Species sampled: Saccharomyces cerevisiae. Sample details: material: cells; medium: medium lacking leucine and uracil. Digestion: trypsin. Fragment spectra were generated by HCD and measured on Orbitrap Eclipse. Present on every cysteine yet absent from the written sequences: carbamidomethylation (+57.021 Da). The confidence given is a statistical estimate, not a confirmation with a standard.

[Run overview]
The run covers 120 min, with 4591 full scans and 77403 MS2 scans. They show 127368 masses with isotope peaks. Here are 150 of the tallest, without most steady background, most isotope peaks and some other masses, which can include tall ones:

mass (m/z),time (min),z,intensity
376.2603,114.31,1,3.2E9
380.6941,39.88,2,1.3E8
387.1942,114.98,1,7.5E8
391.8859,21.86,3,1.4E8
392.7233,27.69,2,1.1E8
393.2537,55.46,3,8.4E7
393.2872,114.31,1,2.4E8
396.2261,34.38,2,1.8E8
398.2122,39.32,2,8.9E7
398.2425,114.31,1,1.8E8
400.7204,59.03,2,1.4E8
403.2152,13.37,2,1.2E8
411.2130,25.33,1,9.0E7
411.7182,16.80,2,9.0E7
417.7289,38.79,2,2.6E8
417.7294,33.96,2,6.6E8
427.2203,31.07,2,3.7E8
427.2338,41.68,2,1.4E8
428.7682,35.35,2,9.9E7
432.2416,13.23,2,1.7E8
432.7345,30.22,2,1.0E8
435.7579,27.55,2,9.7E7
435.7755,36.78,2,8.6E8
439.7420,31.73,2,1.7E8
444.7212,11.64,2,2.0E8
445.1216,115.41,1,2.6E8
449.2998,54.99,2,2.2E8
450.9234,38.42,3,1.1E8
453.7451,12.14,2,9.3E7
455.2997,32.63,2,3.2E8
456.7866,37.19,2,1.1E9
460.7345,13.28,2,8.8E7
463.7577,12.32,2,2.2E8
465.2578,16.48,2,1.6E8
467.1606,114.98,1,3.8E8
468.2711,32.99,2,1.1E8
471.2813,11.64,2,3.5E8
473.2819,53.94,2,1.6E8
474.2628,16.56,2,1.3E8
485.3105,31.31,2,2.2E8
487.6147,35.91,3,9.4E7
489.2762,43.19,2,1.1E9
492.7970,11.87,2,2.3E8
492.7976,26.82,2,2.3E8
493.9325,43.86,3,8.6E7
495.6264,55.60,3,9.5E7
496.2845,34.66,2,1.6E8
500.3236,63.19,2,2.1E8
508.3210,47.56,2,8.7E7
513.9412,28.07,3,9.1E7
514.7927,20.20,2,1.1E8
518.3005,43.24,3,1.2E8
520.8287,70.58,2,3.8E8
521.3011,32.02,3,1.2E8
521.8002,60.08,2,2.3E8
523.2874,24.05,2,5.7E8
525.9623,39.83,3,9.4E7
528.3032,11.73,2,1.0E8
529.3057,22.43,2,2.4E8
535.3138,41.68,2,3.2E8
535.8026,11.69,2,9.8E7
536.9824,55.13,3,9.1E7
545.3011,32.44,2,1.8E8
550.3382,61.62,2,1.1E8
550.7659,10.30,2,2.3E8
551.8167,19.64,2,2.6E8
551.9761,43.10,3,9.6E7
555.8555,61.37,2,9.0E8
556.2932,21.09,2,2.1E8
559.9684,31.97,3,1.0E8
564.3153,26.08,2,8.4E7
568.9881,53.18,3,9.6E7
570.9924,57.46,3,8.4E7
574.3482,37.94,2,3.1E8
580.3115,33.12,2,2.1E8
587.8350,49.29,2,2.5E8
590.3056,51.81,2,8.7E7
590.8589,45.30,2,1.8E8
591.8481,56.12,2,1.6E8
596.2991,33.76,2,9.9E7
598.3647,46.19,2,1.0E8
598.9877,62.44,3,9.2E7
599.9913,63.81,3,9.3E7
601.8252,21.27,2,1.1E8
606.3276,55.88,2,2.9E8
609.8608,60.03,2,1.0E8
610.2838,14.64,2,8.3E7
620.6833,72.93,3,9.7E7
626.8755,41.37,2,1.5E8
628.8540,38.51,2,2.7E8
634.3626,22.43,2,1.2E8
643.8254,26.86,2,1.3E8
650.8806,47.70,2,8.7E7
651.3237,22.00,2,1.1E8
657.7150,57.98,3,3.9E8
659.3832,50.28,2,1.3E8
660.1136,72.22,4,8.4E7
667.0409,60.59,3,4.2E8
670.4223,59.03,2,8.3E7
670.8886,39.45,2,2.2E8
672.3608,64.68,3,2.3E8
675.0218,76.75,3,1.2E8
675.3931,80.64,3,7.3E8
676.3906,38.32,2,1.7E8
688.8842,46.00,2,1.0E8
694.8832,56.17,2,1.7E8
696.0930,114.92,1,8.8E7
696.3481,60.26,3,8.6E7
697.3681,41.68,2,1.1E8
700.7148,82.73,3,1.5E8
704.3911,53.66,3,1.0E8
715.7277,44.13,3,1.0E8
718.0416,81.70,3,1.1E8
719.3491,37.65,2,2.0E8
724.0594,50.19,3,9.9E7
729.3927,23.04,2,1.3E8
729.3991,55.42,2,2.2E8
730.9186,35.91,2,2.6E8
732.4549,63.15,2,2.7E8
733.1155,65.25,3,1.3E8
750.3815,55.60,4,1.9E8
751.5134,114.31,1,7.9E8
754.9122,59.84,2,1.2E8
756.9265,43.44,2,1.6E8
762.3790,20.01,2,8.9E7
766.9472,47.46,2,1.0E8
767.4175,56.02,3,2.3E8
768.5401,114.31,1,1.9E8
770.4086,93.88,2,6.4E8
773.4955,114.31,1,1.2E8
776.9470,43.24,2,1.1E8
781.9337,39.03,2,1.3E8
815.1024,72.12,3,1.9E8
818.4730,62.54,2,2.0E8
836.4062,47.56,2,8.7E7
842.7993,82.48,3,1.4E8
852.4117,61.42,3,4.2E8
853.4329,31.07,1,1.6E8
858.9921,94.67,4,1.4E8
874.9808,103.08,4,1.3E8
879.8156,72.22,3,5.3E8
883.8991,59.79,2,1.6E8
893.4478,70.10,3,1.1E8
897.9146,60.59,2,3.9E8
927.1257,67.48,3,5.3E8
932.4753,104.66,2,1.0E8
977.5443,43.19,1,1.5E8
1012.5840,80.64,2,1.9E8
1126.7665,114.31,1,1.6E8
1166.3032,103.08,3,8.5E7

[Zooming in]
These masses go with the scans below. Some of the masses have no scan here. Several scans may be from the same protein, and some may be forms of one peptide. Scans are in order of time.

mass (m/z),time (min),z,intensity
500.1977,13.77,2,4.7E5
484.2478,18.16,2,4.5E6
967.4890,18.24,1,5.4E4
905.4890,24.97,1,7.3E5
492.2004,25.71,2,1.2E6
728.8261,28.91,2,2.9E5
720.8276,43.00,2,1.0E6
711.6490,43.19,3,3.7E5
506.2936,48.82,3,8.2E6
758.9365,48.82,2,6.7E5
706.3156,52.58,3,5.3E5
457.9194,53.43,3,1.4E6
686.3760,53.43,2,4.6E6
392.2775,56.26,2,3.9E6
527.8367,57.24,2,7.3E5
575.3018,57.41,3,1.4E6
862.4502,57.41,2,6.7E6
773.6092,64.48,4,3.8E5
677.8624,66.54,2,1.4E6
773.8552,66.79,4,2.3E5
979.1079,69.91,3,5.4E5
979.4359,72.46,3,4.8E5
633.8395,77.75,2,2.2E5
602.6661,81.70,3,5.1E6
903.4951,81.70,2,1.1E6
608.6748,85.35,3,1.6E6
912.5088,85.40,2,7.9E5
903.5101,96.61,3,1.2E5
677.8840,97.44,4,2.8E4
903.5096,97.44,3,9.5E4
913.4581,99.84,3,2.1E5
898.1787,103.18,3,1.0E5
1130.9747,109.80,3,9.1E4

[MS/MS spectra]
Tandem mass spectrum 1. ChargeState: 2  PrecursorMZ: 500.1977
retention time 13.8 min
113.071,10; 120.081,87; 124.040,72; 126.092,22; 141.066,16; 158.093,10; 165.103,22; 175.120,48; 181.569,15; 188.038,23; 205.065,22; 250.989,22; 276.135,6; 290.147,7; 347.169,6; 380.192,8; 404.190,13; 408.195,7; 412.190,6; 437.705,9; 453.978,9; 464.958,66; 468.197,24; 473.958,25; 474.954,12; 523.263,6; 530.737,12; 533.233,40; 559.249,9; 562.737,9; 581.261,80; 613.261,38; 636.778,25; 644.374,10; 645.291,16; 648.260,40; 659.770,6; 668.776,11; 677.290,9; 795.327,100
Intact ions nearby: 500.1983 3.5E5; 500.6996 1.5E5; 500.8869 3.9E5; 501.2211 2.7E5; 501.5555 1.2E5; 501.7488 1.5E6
Fragment ions:
  795.327 y6
  120.081 immonium F
  175.120 y1
  533.233 y4
  648.260 y5
  468.197 precursor-CH4SO^2+
  205.065 b2
  141.066 b2-CH4SO
  404.190 y3
  158.093 y1-NH3
  290.147 y2
Candidates, best first: {"GM(ox)FDENDR": "very high"}
Source protein: eIF-2-alpha kinase activator GCN1 (GCN1, P33892)

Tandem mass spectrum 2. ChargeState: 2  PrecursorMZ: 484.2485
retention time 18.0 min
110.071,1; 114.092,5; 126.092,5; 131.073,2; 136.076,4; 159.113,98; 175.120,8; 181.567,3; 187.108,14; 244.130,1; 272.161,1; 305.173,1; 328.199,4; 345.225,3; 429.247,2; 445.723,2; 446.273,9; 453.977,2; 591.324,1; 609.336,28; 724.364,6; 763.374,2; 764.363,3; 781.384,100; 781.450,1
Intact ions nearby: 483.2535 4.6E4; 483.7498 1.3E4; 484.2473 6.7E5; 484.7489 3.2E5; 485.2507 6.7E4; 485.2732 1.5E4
Fragment ions:
  781.384 y6
  159.113 a2
  609.336 y4
  187.108 b2
  446.273 y3
  175.120 y1
  724.364 y5
  126.092 immonium K(ac)-NH3
  136.076 immonium Y
  328.199 y2-NH3
  345.225 y2
  764.363 y6-NH3
  429.247 y3-NH3
  763.374 y6-H2O
  244.130 b3
  305.173 y4^2+
  272.161 internal-TK(ac)
  591.324 y4-H2O
Candidates, best first: {"SVGDYTK(ac)R": "very high"}
Source protein: eIF-2-alpha kinase activator GCN1 (GCN1, P33892)

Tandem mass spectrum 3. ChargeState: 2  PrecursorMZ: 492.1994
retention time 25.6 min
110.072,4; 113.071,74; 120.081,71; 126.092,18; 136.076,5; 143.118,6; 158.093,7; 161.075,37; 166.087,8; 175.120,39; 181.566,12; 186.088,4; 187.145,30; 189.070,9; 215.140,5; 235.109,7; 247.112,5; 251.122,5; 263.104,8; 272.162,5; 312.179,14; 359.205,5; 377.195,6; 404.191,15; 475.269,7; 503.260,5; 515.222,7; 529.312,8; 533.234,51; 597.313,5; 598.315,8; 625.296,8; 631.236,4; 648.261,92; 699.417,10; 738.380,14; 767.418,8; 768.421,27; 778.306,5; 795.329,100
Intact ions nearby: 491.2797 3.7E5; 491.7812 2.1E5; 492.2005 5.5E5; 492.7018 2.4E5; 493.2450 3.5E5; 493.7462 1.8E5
Against scan 1, this peptide measures about 16.00 Da lighter. Recurring here: that scan's y1, y3, y4, y5 and y6. Shifted by that mass: that scan's b2 to 189.070.
Fragment ions:
  795.329 y6
  648.261 y5
  120.081 immonium F
  533.234 y4
  175.120 y1
  161.075 a2
  404.191 y3
  189.070 b2
  263.104 internal-FD
  235.109 internal-FD-CO
  158.093 y1-NH3
  515.222 y4-H2O
  778.306 y6-NH3
  631.236 y5-NH3
Candidates, best first: {"GMFDENDR": "very high"}
Source protein: eIF-2-alpha kinase activator GCN1 (GCN1, P33892)

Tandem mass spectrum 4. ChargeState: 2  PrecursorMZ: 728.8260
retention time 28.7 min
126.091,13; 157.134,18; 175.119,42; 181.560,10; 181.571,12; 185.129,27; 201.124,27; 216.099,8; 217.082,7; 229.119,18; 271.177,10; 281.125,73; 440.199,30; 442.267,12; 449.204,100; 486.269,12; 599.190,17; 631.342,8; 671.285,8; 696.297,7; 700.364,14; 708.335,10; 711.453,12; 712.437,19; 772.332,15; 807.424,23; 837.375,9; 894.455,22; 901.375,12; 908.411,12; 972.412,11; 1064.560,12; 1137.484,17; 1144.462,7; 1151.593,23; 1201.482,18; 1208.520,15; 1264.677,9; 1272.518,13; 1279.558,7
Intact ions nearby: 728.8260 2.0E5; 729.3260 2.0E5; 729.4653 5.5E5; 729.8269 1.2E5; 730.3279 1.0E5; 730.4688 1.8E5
Fragment ions:
  175.119 y1
  185.129 b2
  1201.482 y11
  157.134 a2
  1137.484 y11-CH4SO
  1208.520 y12-CH4SO
  772.332 y6
  1272.518 y12
  901.375 y7
  908.411 y8-CH4SO
  972.412 y8
  708.335 y6-CH4SO
  837.375 y7-CH4SO
  671.285 y5
  1144.462 y10
  1279.558 y13-CH4SO
Candidates, best first: {"IAAGGDAETM(ox)FSDR": "very high"}
Source protein: eIF-2-alpha kinase activator GCN1 (GCN1, P33892)

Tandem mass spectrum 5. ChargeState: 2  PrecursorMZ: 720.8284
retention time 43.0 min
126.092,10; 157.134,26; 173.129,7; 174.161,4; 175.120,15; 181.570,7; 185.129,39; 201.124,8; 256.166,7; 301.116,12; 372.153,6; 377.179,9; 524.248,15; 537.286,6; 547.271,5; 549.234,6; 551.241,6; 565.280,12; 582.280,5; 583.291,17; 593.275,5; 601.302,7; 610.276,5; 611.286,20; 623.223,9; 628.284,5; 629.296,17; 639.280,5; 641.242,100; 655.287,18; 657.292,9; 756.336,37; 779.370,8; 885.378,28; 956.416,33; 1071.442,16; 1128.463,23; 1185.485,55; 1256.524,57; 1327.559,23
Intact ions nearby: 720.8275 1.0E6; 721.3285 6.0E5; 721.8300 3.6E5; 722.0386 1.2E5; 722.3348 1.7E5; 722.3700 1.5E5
Against scan 4, this peptide measures about 16.00 Da lighter. The peaks in common include that scan's b2 and y1. Shifted by that mass: that scan's y5 to 655.287, y6 to 756.336, y7 to 885.378, y8 to 956.416, y10 to 1128.463.
Fragment ions:
  1256.524 y12
  1185.485 y11
  185.129 b2
  756.336 y6
  956.416 y8
  885.378 y7
  157.134 a2
  1128.463 y10
  1327.559 y13
  655.287 y5
  1071.442 y9
  175.120 y1
  524.248 y4
  301.116 internal-AGGD
  377.179 y3
  256.166 b3
Candidates, best first: {"IAAGGDAETMFSDR": "very high"}
Source protein: eIF-2-alpha kinase activator GCN1 (GCN1, P33892)

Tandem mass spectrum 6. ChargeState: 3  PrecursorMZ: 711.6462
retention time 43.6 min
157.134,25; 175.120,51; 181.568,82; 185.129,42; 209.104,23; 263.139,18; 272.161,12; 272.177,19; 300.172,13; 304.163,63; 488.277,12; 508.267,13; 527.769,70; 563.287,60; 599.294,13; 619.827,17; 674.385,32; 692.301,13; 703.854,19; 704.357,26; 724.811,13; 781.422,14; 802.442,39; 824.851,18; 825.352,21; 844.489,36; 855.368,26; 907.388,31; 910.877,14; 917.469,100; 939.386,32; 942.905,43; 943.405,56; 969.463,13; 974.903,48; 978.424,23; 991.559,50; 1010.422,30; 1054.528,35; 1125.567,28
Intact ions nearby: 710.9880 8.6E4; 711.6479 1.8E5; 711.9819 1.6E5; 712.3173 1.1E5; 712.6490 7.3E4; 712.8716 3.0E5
Fragment ions:
  304.163 y2
  943.405 y17-CH4SO^2+ iso1
  175.120 y1
  974.903 y17^2+
  942.905 y17-CH4SO^2+
  185.129 b2
  939.386 y16^2+
  907.388 y16-CH4SO^2+
  1010.422 y18^2+
  157.134 a2
  978.424 y18-CH4SO^2+
  825.352 y13^2+ iso1
  824.851 y13^2+
  910.877 y15^2+
  724.811 y11^2+
Candidates, best first: {"IAAGGDAETM(ox)FSDRFEDER": "high"}
Source protein: eIF-2-alpha kinase activator GCN1 (GCN1, P33892)

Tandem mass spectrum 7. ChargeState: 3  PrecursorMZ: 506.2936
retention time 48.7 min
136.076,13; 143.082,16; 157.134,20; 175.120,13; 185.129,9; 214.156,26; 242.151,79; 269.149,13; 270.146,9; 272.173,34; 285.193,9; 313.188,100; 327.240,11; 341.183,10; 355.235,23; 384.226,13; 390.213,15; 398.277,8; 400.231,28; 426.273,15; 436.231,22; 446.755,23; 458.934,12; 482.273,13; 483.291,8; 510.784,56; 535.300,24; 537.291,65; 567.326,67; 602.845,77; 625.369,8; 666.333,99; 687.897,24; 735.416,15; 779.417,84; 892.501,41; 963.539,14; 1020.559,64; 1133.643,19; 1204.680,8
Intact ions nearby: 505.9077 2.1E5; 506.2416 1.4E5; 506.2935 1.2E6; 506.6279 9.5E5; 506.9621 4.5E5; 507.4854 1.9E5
Fragment ions:
  313.188 b3
  666.333 y5
  779.417 y6
  242.151 internal-AK(ac)
  602.845 y11^2+
  567.326 y10^2+
  537.291 y4
  1020.559 y9
  510.784 y9^2+
  892.501 y7
  272.173 y2
  400.231 y3
  214.156 internal-AK(ac)-CO
  687.897 y12^2+
  355.235 internal-K(ac)AL
  446.755 y7^2+
  157.134 internal-AL-CO
  1133.643 y10
  143.082 b2
  390.213 y6^2+
  426.273 b9^2+
  963.539 y8
  482.273 y8^2+
  269.149 y4^2+
  384.226 b4
  175.120 y1
  458.934 y12^3+
  285.193 a3
  185.129 internal-AL
  625.369 b7
  1204.680 y11
Candidates, best first: {"AAK(ac)ALGALIEHQPR": "very high"}
Source protein: eIF-2-alpha kinase activator GCN1 (GCN1, P33892)

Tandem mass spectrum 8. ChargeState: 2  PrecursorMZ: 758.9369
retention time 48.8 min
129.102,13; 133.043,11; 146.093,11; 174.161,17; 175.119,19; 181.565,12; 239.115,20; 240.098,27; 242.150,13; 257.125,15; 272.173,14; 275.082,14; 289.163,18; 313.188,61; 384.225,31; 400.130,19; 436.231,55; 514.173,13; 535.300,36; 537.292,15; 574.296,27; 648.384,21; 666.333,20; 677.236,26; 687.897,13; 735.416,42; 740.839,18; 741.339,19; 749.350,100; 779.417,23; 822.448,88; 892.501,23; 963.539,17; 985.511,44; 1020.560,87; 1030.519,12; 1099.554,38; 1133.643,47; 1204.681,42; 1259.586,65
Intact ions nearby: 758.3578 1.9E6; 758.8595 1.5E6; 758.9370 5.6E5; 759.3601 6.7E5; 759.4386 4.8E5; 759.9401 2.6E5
The same neutral mass as scan 7, in a different charge state and at about the same time. The peaks in common include that scan's y5, y6, y7, y8, y9, y10, y11 and y12^2+.
Fragment ions:
  1020.560 y9
  313.188 b3
  1133.643 y10
  1204.681 y11
  384.225 b4
  779.417 y6
  892.501 y7
  666.333 y5
  175.119 y1
  963.539 y8
  537.292 y4
  272.173 y2
  242.150 internal-ALG
  687.897 y12^2+
Candidates, best first: {"AAK(ac)ALGALIEHQPR": "very high"}
Source protein: eIF-2-alpha kinase activator GCN1 (GCN1, P33892)

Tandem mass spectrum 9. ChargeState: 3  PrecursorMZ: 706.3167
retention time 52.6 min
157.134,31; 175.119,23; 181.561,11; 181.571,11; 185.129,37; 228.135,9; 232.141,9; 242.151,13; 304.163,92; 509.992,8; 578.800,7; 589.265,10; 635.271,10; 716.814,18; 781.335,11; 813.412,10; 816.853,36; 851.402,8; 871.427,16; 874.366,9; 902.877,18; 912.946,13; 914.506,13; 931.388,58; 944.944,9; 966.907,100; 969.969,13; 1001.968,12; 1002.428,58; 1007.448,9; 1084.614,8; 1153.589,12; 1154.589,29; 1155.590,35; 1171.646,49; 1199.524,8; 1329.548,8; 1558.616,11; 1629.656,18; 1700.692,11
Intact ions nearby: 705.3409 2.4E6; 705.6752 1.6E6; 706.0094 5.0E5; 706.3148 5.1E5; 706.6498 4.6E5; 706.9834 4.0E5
Relative to scan 6, this peptide measures about 15.99 Da lighter. Recurring here: that scan's b2, y1 and y2. Moved by the same mass, divided by the ion's charge: that scan's y11^2+ to 716.814, y13^2+ to 816.853, y15^2+ to 902.877, y16^2+ to 931.388, y17^2+ to 966.907.
Fragment ions:
  966.907 y17^2+
  304.163 y2
  1002.428 y18^2+
  931.388 y16^2+
  185.129 b2
  816.853 y13^2+
  157.134 a2
  175.119 y1
  716.814 y11^2+
  902.877 y15^2+
  781.335 y12^2+
  874.366 y14^2+
  851.402 y6
Candidates, best first: {"IAAGGDAETMFSDRFEDER": "very high"}
Source protein: eIF-2-alpha kinase activator GCN1 (GCN1, P33892)

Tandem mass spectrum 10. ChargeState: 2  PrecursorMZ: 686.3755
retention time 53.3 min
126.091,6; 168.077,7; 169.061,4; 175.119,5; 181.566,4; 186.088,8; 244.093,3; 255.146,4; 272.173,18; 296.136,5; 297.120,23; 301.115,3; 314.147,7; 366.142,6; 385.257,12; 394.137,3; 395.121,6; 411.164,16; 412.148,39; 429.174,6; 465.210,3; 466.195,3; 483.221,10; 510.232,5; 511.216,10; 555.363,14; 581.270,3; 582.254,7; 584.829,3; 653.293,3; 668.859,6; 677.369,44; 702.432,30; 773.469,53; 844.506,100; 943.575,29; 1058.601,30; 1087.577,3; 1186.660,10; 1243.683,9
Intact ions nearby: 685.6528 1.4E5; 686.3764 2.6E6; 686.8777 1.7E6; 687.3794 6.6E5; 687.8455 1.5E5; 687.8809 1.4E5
Fragment ions:
  844.506 y7
  773.469 y6
  677.369 precursor-H2O^2+
  412.148 b4-NH3
  702.432 y5
  1058.601 y9
  943.575 y8
  297.120 b3-NH3
  272.173 y2
  411.164 b4-H2O
  555.363 y4
  385.257 y3
  511.216 b5-NH3
  1186.660 y10
  1243.683 y11
  186.088 b2
  582.254 b6-NH3
  168.077 b2-H2O
  314.147 b3
  429.174 b4
  126.091 immonium K(ac)-NH3
  296.136 b3-H2O
  175.119 y1
  510.232 b5-H2O
  169.061 b2-NH3
  255.146 y2-NH3
  244.093 internal-QD
  301.115 internal-GQD
  653.293 b7-NH3
  584.829 y10-H2O^2+
  581.270 b6-H2O
Candidates, best first: {"QGQDVAAFK(ac)LPR": "very high"}
Source protein: eIF-2-alpha kinase activator GCN1 (GCN1, P33892)

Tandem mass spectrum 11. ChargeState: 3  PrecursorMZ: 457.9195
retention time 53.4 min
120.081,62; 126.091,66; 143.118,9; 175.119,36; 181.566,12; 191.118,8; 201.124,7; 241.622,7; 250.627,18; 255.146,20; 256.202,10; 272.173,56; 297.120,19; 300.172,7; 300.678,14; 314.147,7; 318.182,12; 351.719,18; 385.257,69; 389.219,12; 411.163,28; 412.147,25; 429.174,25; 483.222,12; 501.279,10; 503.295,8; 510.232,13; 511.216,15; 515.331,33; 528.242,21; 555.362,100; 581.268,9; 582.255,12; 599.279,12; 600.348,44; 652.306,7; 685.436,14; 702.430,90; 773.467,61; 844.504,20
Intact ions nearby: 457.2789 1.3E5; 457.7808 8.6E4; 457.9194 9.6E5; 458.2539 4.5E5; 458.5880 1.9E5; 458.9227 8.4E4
The same neutral mass as scan 10, in a different charge state and at about the same time. Recurring here: scan 10's b4, y1, y2, y3, y4, y5, y6 and y7.
Fragment ions:
  555.362 y4
  702.430 y5
  385.257 y3
  126.091 immonium K(ac)-NH3
  120.081 immonium F
  773.467 y6
  272.173 y2
  175.119 y1
  411.163 b4-H2O
  412.147 b4-NH3
  429.174 b4
  528.242 b5
  255.146 y2-NH3
  844.504 y7
  297.120 b3-NH3
  351.719 y5^2+
  511.216 b5-NH3
  510.232 b5-H2O
  599.279 b6
  318.182 internal-FK(ac)
  389.219 internal-AFK(ac)
  582.255 b6-NH3
  143.118 immonium K(ac)
  581.268 b6-H2O
  314.147 b3
  652.306 b7-H2O
Candidates, best first: {"QGQDVAAFK(ac)LPR": "very high"}
Source protein: eIF-2-alpha kinase activator GCN1 (GCN1, P33892)

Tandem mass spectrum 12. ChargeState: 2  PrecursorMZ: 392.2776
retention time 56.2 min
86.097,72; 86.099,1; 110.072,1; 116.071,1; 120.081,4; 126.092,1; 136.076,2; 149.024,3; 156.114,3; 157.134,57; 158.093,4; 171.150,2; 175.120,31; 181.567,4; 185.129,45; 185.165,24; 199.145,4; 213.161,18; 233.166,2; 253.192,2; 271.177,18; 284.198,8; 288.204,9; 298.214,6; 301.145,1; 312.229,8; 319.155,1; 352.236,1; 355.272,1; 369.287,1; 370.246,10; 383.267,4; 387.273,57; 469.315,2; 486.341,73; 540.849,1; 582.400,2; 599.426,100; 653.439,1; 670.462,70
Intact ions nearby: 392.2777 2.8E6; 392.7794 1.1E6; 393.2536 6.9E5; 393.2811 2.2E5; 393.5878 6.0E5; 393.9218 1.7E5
Fragment ions:
  599.426 y5
  486.341 y4
  86.097 immonium L/I
  670.462 y6
  387.273 y3
  157.134 a2
  185.129 b2
  175.120 y1
  185.165 internal-LV-CO
  213.161 internal-LV
  271.177 y2-NH3
  370.246 y3-NH3
  288.204 y2
  312.229 internal-LVV
  284.198 internal-ALV
  298.214 b3
  383.267 internal-ALVV
  199.145 internal-VV
  158.093 y1-NH3
  171.150 internal-VV-CO
  469.315 y4-NH3
  582.400 y5-NH3
  653.439 y6-NH3
Candidates, best first: {"LALVVIR": "very high"}
Source protein: eIF-2-alpha kinase activator GCN1 (GCN1, P33892)

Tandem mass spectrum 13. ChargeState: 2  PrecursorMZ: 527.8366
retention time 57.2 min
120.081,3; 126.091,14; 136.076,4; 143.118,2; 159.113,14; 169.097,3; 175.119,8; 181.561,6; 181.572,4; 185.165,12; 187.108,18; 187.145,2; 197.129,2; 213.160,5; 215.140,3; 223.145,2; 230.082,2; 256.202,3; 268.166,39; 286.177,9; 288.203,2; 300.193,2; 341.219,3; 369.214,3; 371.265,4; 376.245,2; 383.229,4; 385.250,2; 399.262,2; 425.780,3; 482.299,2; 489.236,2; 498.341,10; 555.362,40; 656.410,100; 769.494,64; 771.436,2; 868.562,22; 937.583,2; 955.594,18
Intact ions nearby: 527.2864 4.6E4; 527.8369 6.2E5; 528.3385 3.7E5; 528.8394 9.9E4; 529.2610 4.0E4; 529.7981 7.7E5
Fragment ions:
  656.410 y6
  769.494 y7
  555.362 y5
  268.166 b3-H2O
  868.562 y8
  955.594 y9
  187.108 b2
  159.113 a2
  185.165 internal-VI-CO
  498.341 y4
  286.177 b3
  175.119 y1
  213.160 internal-VI
  371.265 a4
  169.097 b2-H2O
  369.214 internal-ITGP
  425.780 y8-H2O^2+
  215.140 internal-IT
  937.583 y9-H2O
  482.299 b5-H2O
  385.250 y7^2+
  376.245 y7-H2O^2+
  187.145 internal-IT-CO
  288.203 y2
  300.193 internal-SVI
  399.262 b4
  197.129 internal-IT-H2O
Candidates, best first: {"VSVITGPLIR": "very high"}
Source protein: eIF-2-alpha kinase activator GCN1 (GCN1, P33892)

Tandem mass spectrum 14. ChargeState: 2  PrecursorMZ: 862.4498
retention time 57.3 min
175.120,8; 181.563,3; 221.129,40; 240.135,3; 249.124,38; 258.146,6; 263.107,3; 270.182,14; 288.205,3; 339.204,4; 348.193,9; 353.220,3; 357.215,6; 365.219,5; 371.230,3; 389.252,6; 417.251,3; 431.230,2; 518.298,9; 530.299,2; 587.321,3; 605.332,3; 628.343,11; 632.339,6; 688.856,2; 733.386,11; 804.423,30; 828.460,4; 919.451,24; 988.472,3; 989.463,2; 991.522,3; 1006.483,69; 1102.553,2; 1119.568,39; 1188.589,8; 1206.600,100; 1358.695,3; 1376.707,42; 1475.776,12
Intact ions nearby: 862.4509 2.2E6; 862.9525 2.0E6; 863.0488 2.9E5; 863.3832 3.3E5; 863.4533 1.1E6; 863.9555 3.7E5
Fragment ions:
  1206.600 b11
  1006.483 y9
  1376.707 y12
  221.129 a2
  1119.568 y10
  249.124 b2
  804.423 y7
  919.451 y8
  270.182 internal-VK(ac)
  1475.776 y13
  733.386 y6
  518.298 b4
  348.193 b3
  1188.589 b11-H2O
  175.120 y1
  258.146 internal-K(ac)S
  357.215 internal-VK(ac)S
  632.339 y5
  389.252 y3
  339.204 internal-VK(ac)S-H2O
  353.220 internal-K(ac)SL-H2O
  1358.695 y12-H2O
  371.230 internal-K(ac)SL
  988.472 y9-H2O
  587.321 b5-H2O
  417.251 internal-FVK(ac)
  991.522 b9
  288.205 y2
  605.332 b5
  240.135 internal-K(ac)S-H2O
  688.856 y12^2+
  989.463 y9-NH3
Candidates, best first: {"TFVK(ac)SLSDATNETLR": "very high"}
Source protein: eIF-2-alpha kinase activator GCN1 (GCN1, P33892)

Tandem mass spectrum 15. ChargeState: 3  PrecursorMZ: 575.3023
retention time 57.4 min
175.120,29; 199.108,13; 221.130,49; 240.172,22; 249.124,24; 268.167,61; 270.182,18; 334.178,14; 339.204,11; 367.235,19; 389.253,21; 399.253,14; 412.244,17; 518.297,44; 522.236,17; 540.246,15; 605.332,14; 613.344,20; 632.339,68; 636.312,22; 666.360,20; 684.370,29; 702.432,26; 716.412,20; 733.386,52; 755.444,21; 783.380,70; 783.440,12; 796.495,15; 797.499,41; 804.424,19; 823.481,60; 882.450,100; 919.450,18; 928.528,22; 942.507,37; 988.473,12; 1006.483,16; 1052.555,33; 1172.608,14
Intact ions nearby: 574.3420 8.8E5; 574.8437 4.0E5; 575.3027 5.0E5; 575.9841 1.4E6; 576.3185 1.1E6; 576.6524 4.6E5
Same neutral mass as scan 14, at another charge and at about the same time. The peaks in common include scan 14's b5, y1, y3, y5, y6, y7, y8 and y9.
Fragment ions:
  632.339 y5
  733.386 y6
  221.130 a2
  518.297 b4
  175.120 y1
  249.124 b2
  389.253 y3
  804.424 y7
  919.450 y8
  1006.483 y9
  605.332 b5
  988.473 y9-H2O
Candidates, best first: {"TFVK(ac)SLSDATNETLR": "very high"}
Source protein: eIF-2-alpha kinase activator GCN1 (GCN1, P33892)

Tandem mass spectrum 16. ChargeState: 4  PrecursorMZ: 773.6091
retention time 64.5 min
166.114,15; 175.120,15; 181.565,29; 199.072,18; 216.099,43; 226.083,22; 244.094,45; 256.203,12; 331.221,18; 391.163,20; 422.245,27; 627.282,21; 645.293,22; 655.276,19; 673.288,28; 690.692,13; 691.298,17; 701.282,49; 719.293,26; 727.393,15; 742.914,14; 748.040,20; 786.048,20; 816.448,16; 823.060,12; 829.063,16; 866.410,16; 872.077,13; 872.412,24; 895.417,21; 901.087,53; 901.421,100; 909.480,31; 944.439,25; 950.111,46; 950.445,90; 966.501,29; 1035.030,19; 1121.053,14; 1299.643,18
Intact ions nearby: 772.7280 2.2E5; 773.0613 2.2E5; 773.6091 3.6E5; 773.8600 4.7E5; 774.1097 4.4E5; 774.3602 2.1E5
Fragment ions:
  901.421 y24^3+ iso1
  950.445 y25^3+ iso1
  901.087 y24^3+
  950.111 y25^3+
  244.094 b2
  216.099 a2
  909.480 y16^2+
  966.501 y17^2+
  422.245 y7^2+
  872.412 y23^3+ iso1
  226.083 b2-H2O
  391.163 b3
  786.048 y21^3+
  1035.030 y18^2+
  331.221 y2
  816.448 y14^2+
  829.063 y22^3+
  727.393 y6-NH3
  175.120 y1
  166.114 y2^2+
  742.914 y13^2+
  1121.053 y20^2+
  872.077 y23^3+
Candidates, best first: {"NEFSEEDGDHNGEFSGK(ac)LVDVLGQDRR": "very high"}
Source protein: eIF-2-alpha kinase activator GCN1 (GCN1, P33892)

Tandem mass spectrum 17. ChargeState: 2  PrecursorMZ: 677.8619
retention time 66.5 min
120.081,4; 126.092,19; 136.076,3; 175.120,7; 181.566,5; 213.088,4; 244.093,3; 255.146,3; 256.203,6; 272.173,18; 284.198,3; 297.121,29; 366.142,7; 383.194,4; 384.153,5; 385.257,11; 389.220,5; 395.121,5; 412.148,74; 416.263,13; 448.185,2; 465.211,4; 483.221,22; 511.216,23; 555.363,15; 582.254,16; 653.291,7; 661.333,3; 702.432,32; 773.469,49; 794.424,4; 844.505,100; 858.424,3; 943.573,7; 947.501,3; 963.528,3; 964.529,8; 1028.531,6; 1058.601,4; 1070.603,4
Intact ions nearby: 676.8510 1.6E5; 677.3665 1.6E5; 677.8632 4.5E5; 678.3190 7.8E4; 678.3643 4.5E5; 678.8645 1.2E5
Against scan 10, the neutral mass is about 17.03 Da lighter. Recurring here: scan 10's y2, y3, y4, y5, y6, y7, y8 and y9. Shifted by that mass: that scan's b3 to 297.121, b4 to 412.148.
Fragment ions:
  844.505 y7
  412.148 b4
  773.469 y6
  702.432 y5
  297.121 b3
  511.216 b5
  483.221 a5
  126.092 immonium K(ac)-NH3
  272.173 y2
  582.254 b6
  555.363 y4
  385.257 y3
  943.573 y8
  175.120 y1
  653.291 b7
  256.203 internal-K(ac)L-CO
  384.153 a4
  395.121 b4-NH3
  389.220 internal-AFK(ac)
  120.081 immonium F
  1058.601 y9
  255.146 y2-NH3
  284.198 internal-K(ac)L
  244.093 internal-QD
Candidates, best first: {"(pyro)-QGQDVAAFK(ac)LPR": "very high"}
Source protein: eIF-2-alpha kinase activator GCN1 (GCN1, P33892)

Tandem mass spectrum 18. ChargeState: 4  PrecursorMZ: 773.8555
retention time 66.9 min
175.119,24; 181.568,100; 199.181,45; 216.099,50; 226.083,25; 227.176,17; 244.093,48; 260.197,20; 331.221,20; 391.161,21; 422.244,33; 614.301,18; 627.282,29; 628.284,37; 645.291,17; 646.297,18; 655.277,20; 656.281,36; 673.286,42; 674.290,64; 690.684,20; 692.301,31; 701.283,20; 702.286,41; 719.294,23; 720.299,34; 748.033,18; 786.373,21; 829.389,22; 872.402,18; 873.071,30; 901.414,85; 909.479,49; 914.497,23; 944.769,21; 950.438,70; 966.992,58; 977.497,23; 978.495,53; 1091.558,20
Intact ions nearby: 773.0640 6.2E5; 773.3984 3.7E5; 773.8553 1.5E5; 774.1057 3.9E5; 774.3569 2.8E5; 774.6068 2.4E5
Fragment ions: no assignments
Candidates, best first: no peptide assigned

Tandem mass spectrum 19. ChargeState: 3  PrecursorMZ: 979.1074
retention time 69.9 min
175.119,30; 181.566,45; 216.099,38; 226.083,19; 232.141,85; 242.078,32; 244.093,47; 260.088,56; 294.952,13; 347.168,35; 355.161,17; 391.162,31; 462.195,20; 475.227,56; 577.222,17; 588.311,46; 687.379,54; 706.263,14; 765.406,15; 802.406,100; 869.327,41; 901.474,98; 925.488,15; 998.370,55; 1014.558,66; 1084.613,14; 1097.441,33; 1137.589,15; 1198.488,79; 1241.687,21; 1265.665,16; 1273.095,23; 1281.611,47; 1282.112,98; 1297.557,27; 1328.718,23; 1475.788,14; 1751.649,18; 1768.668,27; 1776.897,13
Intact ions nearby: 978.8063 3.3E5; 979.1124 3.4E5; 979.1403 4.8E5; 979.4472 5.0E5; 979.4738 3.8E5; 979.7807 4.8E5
Compared with scan 16, the neutral mass is about 156.11 Da lighter. Shared peaks include that scan's b2, b3 and y1.
Fragment ions:
  802.406 y7
  901.474 y8
  1014.558 y9
  475.227 y4
  687.379 y6
  244.093 b2
  588.311 y5
  216.099 a2
  391.162 b3
  175.119 y1
  1328.718 y12
  1241.687 y11
  226.083 b2-H2O
  1751.649 b16
  1475.788 y13
Candidates, best first: {"NEFSEEDGDHNGEFSGK(ac)LVDVLGQDR": "very high"}
Source protein: eIF-2-alpha kinase activator GCN1 (GCN1, P33892)

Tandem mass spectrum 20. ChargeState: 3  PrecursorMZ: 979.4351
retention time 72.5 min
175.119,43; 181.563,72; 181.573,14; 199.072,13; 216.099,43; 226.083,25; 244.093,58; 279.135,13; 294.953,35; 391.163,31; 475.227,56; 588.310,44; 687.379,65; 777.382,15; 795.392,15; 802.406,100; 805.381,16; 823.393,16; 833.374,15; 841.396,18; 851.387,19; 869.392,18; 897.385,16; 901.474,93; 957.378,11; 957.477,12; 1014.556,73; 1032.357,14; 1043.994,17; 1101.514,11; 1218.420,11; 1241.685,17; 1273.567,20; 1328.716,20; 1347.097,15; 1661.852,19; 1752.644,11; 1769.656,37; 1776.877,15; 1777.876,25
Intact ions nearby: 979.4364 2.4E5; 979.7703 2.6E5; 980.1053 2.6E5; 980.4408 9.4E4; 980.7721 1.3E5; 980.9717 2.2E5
Fragment ions:
  802.406 y7
  901.474 y8
  1014.556 y9
  687.379 y6
  244.093 b2
  475.227 y4
  588.310 y5
  216.099 a2
  175.119 y1
  391.163 b3
  226.083 b2-H2O
  1777.876 y16 iso1
  1273.567 y23^2+
  1776.877 y16
  1347.097 y24^2+
  957.477 y17^2+
Candidates, best first: {"NEFSEEDGDHNGEFSGK(carb)LVDVLGQDR": "very low"}
Source protein: eIF-2-alpha kinase activator GCN1 (GCN1, P33892), if the peptide is right

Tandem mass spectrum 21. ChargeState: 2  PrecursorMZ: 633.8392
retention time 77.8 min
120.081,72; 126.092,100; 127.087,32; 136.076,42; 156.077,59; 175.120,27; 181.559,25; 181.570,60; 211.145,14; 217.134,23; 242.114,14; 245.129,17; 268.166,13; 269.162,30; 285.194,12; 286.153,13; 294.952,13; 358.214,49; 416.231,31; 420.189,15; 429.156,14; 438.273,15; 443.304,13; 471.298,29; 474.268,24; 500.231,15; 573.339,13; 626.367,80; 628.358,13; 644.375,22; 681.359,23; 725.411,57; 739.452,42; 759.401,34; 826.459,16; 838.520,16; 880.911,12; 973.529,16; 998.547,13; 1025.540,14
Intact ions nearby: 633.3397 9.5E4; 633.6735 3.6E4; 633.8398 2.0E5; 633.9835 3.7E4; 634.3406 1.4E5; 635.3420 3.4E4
Fragment ions:
  626.367 y5
  120.081 immonium F
  156.077 y1
  358.214 internal-PIF
  739.452 y6
  127.087 a2
  416.231 y3
  269.162 y2
  471.298 internal-LPIF
  838.520 y7
  429.156 b4
  998.547 y8
Candidates, best first: {"GPNCVLPIFLH": "very high"}
Source protein: eIF-2-alpha kinase activator GCN1 (GCN1, P33892)

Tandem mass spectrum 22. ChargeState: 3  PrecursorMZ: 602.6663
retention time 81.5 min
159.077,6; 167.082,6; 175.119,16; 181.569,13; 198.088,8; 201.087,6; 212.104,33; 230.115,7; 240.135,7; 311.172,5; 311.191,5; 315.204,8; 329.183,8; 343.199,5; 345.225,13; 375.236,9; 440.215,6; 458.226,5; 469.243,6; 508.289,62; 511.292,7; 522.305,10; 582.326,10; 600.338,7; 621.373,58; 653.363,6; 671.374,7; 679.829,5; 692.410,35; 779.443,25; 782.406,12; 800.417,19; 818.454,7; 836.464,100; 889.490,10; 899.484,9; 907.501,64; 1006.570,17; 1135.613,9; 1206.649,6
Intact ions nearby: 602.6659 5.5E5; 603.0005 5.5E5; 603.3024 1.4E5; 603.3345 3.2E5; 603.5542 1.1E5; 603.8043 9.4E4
Fragment ions:
  836.464 y7
  907.501 y8
  508.289 y3
  621.373 y4
  692.410 y5
  212.104 b3-H2O
  779.443 y6
  800.417 b9
  1006.570 y9
  175.119 y1
  345.225 y2
  782.406 b9-H2O
  889.490 y8-H2O
  582.326 b7-H2O
  1135.613 y10
  899.484 b10
  315.204 a4
  329.183 internal-SALG
  671.374 b8
  230.115 b3
  600.338 b7
  818.454 y7-H2O
  653.363 b8-H2O
  159.077 b2
  201.087 internal-AE
  469.243 b6-H2O
  1206.649 y11
  311.191 y4^2+
  343.199 b4
Candidates, best first: {"ASALGSLAEVAGSALYK(ac)R": "very high"}
Source protein: eIF-2-alpha kinase activator GCN1 (GCN1, P33892)

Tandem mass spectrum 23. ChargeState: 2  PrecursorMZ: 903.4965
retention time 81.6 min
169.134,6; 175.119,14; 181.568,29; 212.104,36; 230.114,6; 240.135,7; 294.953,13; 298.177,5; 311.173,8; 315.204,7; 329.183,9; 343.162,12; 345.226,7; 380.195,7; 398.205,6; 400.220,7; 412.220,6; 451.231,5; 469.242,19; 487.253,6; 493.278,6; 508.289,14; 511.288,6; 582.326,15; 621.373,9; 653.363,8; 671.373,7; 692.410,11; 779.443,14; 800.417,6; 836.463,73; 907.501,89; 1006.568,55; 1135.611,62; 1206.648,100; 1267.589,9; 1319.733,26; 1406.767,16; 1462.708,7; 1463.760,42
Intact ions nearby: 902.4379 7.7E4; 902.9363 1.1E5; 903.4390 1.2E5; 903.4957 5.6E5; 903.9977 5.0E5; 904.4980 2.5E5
The same neutral mass as scan 22, at another charge and at about the same time. Recurring here: scan 22's y4, y5, y6, y7, y8, y9, y10 and y11.
Fragment ions:
  1206.648 y11
  907.501 y8
  836.463 y7
  1135.611 y10
  1006.568 y9
  212.104 b3-H2O
  1319.733 y12
  469.242 b6-H2O
  1406.767 y13
  582.326 b7-H2O
  779.443 y6
  508.289 y3
  175.119 y1
  692.410 y5
  621.373 y4
  329.183 internal-SALG
  653.363 b8-H2O
  345.226 y2
  671.373 b8
  400.220 b5
  800.417 b9
  487.253 b6
  230.114 b3
Candidates, best first: {"ASALGSLAEVAGSALYK(ac)R": "very high"}
Source protein: eIF-2-alpha kinase activator GCN1 (GCN1, P33892)

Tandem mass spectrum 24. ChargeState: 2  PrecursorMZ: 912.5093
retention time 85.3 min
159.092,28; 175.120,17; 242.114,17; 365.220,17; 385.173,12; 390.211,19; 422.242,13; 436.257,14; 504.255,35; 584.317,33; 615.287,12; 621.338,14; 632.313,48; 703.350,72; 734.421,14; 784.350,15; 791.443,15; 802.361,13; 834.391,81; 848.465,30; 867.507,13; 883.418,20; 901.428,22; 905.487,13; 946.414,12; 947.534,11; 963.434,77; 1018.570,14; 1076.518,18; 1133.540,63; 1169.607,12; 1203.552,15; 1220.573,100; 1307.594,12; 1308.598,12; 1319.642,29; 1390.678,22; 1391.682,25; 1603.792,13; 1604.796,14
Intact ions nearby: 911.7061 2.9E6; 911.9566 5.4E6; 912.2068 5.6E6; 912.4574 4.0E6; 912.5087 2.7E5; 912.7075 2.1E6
Fragment ions:
  584.317 y5
  159.092 immonium W
  175.120 y1
  867.507 y8
Candidates, best first: {"ATTVDIWK(ac)ALVPNTPR": "low"}
Source protein: eIF-2-alpha kinase activator GCN1 (GCN1, P33892), if the peptide is right

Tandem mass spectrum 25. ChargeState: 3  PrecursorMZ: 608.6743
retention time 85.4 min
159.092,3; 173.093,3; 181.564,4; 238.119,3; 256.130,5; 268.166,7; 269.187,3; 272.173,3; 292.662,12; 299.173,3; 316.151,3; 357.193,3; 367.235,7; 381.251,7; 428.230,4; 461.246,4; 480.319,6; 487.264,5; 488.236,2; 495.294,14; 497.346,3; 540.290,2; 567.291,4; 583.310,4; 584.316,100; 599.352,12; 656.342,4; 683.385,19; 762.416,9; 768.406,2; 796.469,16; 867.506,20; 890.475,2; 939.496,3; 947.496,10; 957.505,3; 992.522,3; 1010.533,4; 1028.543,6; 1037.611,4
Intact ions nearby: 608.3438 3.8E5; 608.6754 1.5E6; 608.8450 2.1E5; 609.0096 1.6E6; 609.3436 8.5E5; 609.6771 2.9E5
Fragment ions:
  584.316 y5
  867.506 y8
  683.385 y6
  796.469 y7
  292.662 y5^2+
  381.251 internal-ALVP
  1028.543 b9
  487.264 y4
  256.130 b3-H2O
  428.230 internal-WK(ac)A
  1010.533 b9-H2O
  567.291 y5-NH3
  1037.611 y9
  583.310 b6-H2O
  159.092 immonium W
  357.193 internal-WK(ac)
  957.505 b8
  316.151 internal-TVD
  173.093 b2
  939.496 b8-H2O
  272.173 y2
  488.236 b5
  768.406 b14-NH3^2+
Candidates, best first: {"ATTVDIWK(ac)ALVPNTPR": "very high"}
Source protein: eIF-2-alpha kinase activator GCN1 (GCN1, P33892)

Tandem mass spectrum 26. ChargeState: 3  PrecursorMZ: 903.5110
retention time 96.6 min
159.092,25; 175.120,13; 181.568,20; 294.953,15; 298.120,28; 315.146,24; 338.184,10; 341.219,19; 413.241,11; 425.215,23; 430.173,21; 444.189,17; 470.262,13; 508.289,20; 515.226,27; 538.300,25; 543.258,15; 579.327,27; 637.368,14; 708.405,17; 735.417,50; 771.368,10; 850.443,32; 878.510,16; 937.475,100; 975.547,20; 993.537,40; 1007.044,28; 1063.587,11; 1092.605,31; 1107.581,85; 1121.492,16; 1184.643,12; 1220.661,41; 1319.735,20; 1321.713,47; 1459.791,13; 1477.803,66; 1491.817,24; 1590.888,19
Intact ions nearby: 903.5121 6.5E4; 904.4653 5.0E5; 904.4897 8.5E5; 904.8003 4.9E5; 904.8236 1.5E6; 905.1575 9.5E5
Fragment ions:
  1007.044 y19^2+
  341.219 b3
  470.262 b4
  175.120 y1
  1184.643 y11
  1063.587 y20^2+
Candidates, best first: {"AVK(ac)EILPTLTGM(ox)IVTHLASSSNVLR": "high"}
Source protein: eIF-2-alpha kinase activator GCN1 (GCN1, P33892)

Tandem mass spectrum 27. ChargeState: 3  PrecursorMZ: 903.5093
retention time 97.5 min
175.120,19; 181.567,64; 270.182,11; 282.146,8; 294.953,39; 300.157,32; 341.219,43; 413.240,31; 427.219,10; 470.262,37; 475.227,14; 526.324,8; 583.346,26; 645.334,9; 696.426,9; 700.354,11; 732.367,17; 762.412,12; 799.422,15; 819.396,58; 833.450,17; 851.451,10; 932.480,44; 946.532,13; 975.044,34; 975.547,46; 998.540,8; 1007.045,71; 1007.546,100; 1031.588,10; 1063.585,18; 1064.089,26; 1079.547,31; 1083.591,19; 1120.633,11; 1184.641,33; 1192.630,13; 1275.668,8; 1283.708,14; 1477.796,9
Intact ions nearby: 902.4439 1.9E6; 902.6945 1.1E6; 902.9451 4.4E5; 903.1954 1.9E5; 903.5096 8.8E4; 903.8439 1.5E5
Same precursor as scan 26. The peaks in common include scan 26's b3, b4, y1, y11, y19^2+ and y20^2+.
Fragment ions:
  1007.546 y19^2+ iso1
  1007.045 y19^2+
  975.547 y19-CH4SO^2+ iso1
  341.219 b3
  470.262 b4
  975.044 y19-CH4SO^2+
  1184.641 y11
  413.240 internal-K(ac)EI
  583.346 b5
  1064.089 y20^2+ iso1
  1083.591 y10
  175.120 y1
  1063.585 y20^2+
  833.450 y8
  1283.708 y12
  946.532 y9
  762.412 y7
  851.451 y16^2+
  1031.588 y20-CH4SO^2+
  696.426 b6
  998.540 y19-NH3^2+
  526.324 internal-K(ac)EIL
Candidates, best first: {"AVK(ac)EILPTLTGM(ox)IVTHLASSSNVLR": "high"}
Source protein: eIF-2-alpha kinase activator GCN1 (GCN1, P33892)

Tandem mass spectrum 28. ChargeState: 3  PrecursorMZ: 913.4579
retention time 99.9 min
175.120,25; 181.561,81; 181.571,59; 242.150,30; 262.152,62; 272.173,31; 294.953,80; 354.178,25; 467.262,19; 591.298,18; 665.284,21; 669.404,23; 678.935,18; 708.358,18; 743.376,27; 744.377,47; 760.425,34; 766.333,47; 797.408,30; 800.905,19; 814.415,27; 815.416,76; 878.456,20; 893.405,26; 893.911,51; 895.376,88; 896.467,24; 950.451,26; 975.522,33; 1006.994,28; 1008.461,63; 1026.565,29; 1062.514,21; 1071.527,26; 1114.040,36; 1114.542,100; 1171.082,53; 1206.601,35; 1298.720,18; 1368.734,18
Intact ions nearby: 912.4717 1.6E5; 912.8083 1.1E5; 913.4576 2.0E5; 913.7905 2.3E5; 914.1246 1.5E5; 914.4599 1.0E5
Fragment ions:
  895.376 y8
  1008.461 y9
  262.152 y2
  893.911 y16^2+ iso1
  766.333 y7
  1114.040 y20^2+
  893.405 y16^2+
  175.120 y1
  665.284 y6
Candidates, best first: {"VGGNALSQLLPSLEESLIETSNSDSR plus a sodium ion in place of a proton (+21.982 Da), site not determined": "low"}
Source protein: eIF-2-alpha kinase activator GCN1 (GCN1, P33892), if the peptide is right

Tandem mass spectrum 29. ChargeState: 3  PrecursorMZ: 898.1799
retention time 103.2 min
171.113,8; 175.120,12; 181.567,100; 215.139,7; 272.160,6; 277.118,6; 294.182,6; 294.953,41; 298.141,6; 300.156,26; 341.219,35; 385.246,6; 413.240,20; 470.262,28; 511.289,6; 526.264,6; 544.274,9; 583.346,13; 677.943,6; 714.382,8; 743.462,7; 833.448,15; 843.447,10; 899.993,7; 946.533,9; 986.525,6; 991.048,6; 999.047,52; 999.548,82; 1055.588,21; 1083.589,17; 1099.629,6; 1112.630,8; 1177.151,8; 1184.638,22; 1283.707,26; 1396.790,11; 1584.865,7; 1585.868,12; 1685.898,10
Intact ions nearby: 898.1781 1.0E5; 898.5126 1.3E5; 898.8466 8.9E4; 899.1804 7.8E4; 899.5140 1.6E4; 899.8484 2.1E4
Compared with scan 27, the neutral mass is about 15.99 Da lighter. Recurring here: that scan's b4, b5, y1, y8, y9, y10, y11 and y12. Moved by the same mass, divided by the ion's charge: scan 27's y16^2+ to 843.447, y19^2+ to 999.047, y20^2+ to 1055.588.
Fragment ions:
  999.548 y19^2+ iso1
  999.047 y19^2+
  341.219 b3
  470.262 b4
  1283.707 y12
  300.156 internal-K(ac)E
  1184.638 y11
  1055.588 y20^2+
  413.240 internal-K(ac)EI
  1083.589 y10
  833.448 y8
  583.346 b5
  175.120 y1
  1585.868 y15 iso1
  1396.790 y13
  843.447 y16^2+
  1685.898 y16
  946.533 y9
  171.113 b2
  1584.865 y15
  899.993 y17^2+
  215.139 internal-TL
  272.160 internal-LTG
Candidates, best first: {"AVK(ac)EILPTLTGMIVTHLASSSNVLR": "very high"}
Source protein: eIF-2-alpha kinase activator GCN1 (GCN1, P33892)

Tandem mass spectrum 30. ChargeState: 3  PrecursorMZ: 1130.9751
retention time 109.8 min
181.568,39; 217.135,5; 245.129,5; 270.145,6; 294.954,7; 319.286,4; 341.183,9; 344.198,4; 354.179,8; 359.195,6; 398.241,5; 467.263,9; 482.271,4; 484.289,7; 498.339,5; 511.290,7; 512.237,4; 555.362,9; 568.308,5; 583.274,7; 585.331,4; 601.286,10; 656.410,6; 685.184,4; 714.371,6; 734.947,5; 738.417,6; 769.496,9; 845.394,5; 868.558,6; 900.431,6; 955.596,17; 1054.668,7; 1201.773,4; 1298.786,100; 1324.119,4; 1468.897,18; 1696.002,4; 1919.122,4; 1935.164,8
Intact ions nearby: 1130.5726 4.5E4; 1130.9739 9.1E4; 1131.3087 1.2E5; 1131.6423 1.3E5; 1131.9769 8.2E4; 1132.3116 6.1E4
Fragment ions:
  1298.786 y12
  1468.897 y13
  955.596 y9
  601.286 b6
  555.362 y5
  341.183 internal-TPAA
  769.496 y7
  467.263 internal-PAANL
  1935.164 y18
  354.179 internal-PAAN
  1054.668 y10
  583.274 b6-H2O
  714.371 b7
  868.558 y8
  270.145 internal-TPA
  359.195 internal-SK(ac)T
  900.431 b9
  656.410 y6
  245.129 internal-PF
  734.947 y13^2+
  498.339 y4
  217.135 internal-PF-CO
  398.241 internal-NLK(ac)
  512.237 b5-H2O
  344.198 internal-PFV
  1696.002 y15
Candidates, best first: {"EESALAIADVVSK(ac)TPAANLK(ac)PFVSVITGPLIR": "low"}
Source protein: eIF-2-alpha kinase activator GCN1 (GCN1, P33892), if the peptide is right

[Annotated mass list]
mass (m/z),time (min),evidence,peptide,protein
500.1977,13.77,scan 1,GM(ox)FDENDR,GCN1
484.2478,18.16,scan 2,SVGDYTK(ac)R,GCN1
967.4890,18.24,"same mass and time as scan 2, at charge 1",SVGDYTK(ac)R,GCN1
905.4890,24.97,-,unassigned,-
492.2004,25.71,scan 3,GMFDENDR,GCN1
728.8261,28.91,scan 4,IAAGGDAETM(ox)FSDR,GCN1
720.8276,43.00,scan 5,IAAGGDAETMFSDR,GCN1
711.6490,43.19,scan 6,IAAGGDAETM(ox)FSDRFEDER,GCN1
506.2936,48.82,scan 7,AAK(ac)ALGALIEHQPR,GCN1
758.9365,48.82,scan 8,AAK(ac)ALGALIEHQPR,GCN1
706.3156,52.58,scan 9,IAAGGDAETMFSDRFEDER,GCN1
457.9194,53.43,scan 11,QGQDVAAFK(ac)LPR,GCN1
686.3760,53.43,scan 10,QGQDVAAFK(ac)LPR,GCN1
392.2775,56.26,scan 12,LALVVIR,GCN1
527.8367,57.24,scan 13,VSVITGPLIR,GCN1
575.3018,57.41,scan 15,TFVK(ac)SLSDATNETLR,GCN1
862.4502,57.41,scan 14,TFVK(ac)SLSDATNETLR,GCN1
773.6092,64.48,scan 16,NEFSEEDGDHNGEFSGK(ac)LVDVLGQDRR,GCN1
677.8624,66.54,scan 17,(pyro)-QGQDVAAFK(ac)LPR,GCN1
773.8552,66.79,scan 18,unassigned,-
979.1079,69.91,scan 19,NEFSEEDGDHNGEFSGK(ac)LVDVLGQDR,GCN1
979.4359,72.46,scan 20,NEFSEEDGDHNGEFSGK(carb)LVDVLGQDR (only a guess),"GCN1, if the peptide is right"
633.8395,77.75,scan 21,GPNCVLPIFLH,GCN1
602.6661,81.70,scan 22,ASALGSLAEVAGSALYK(ac)R,GCN1
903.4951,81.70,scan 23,ASALGSLAEVAGSALYK(ac)R,GCN1
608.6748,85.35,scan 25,ATTVDIWK(ac)ALVPNTPR,GCN1
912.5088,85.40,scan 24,ATTVDIWK(ac)ALVPNTPR (uncertain),"GCN1, if the peptide is right"
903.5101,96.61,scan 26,AVK(ac)EILPTLTGM(ox)IVTHLASSSNVLR,GCN1
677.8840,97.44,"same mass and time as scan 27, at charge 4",AVK(ac)EILPTLTGM(ox)IVTHLASSSNVLR,GCN1
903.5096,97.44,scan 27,AVK(ac)EILPTLTGM(ox)IVTHLASSSNVLR,GCN1
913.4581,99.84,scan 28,VGGNALSQLLPSLEESLIETSNSDSR + a sodium ion in place of a proton (+21.982 Da) (site open) (only a guess),"GCN1, if the peptide is right"
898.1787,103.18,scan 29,AVK(ac)EILPTLTGMIVTHLASSSNVLR,GCN1
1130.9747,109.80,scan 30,EESALAIADVVSK(ac)TPAANLK(ac)PFVSVITGPLIR (only a guess),"GCN1, if the peptide is right"

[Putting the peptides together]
- Scans 1, 2, 3, 4, 5, 6, 7, 8, 9, 10, 11, 12, 13, 14, 15, 16, 17, 19, 21, 22, 23, 25, 26, 27 and 29: 15 peptides of eIF-2-alpha kinase activator GCN1 (GCN1, P33892). These scans cover residues 1771-1778, 1801-1827, 1847-1887, 2040-2057, 2195-2217, 2250-2259, 2298-2312, 2315-2328, 2532-2538, 2620-2627 and 2640-2658 of its 2672 residues. Scans 20, 24, 28 and 30 may belong here too.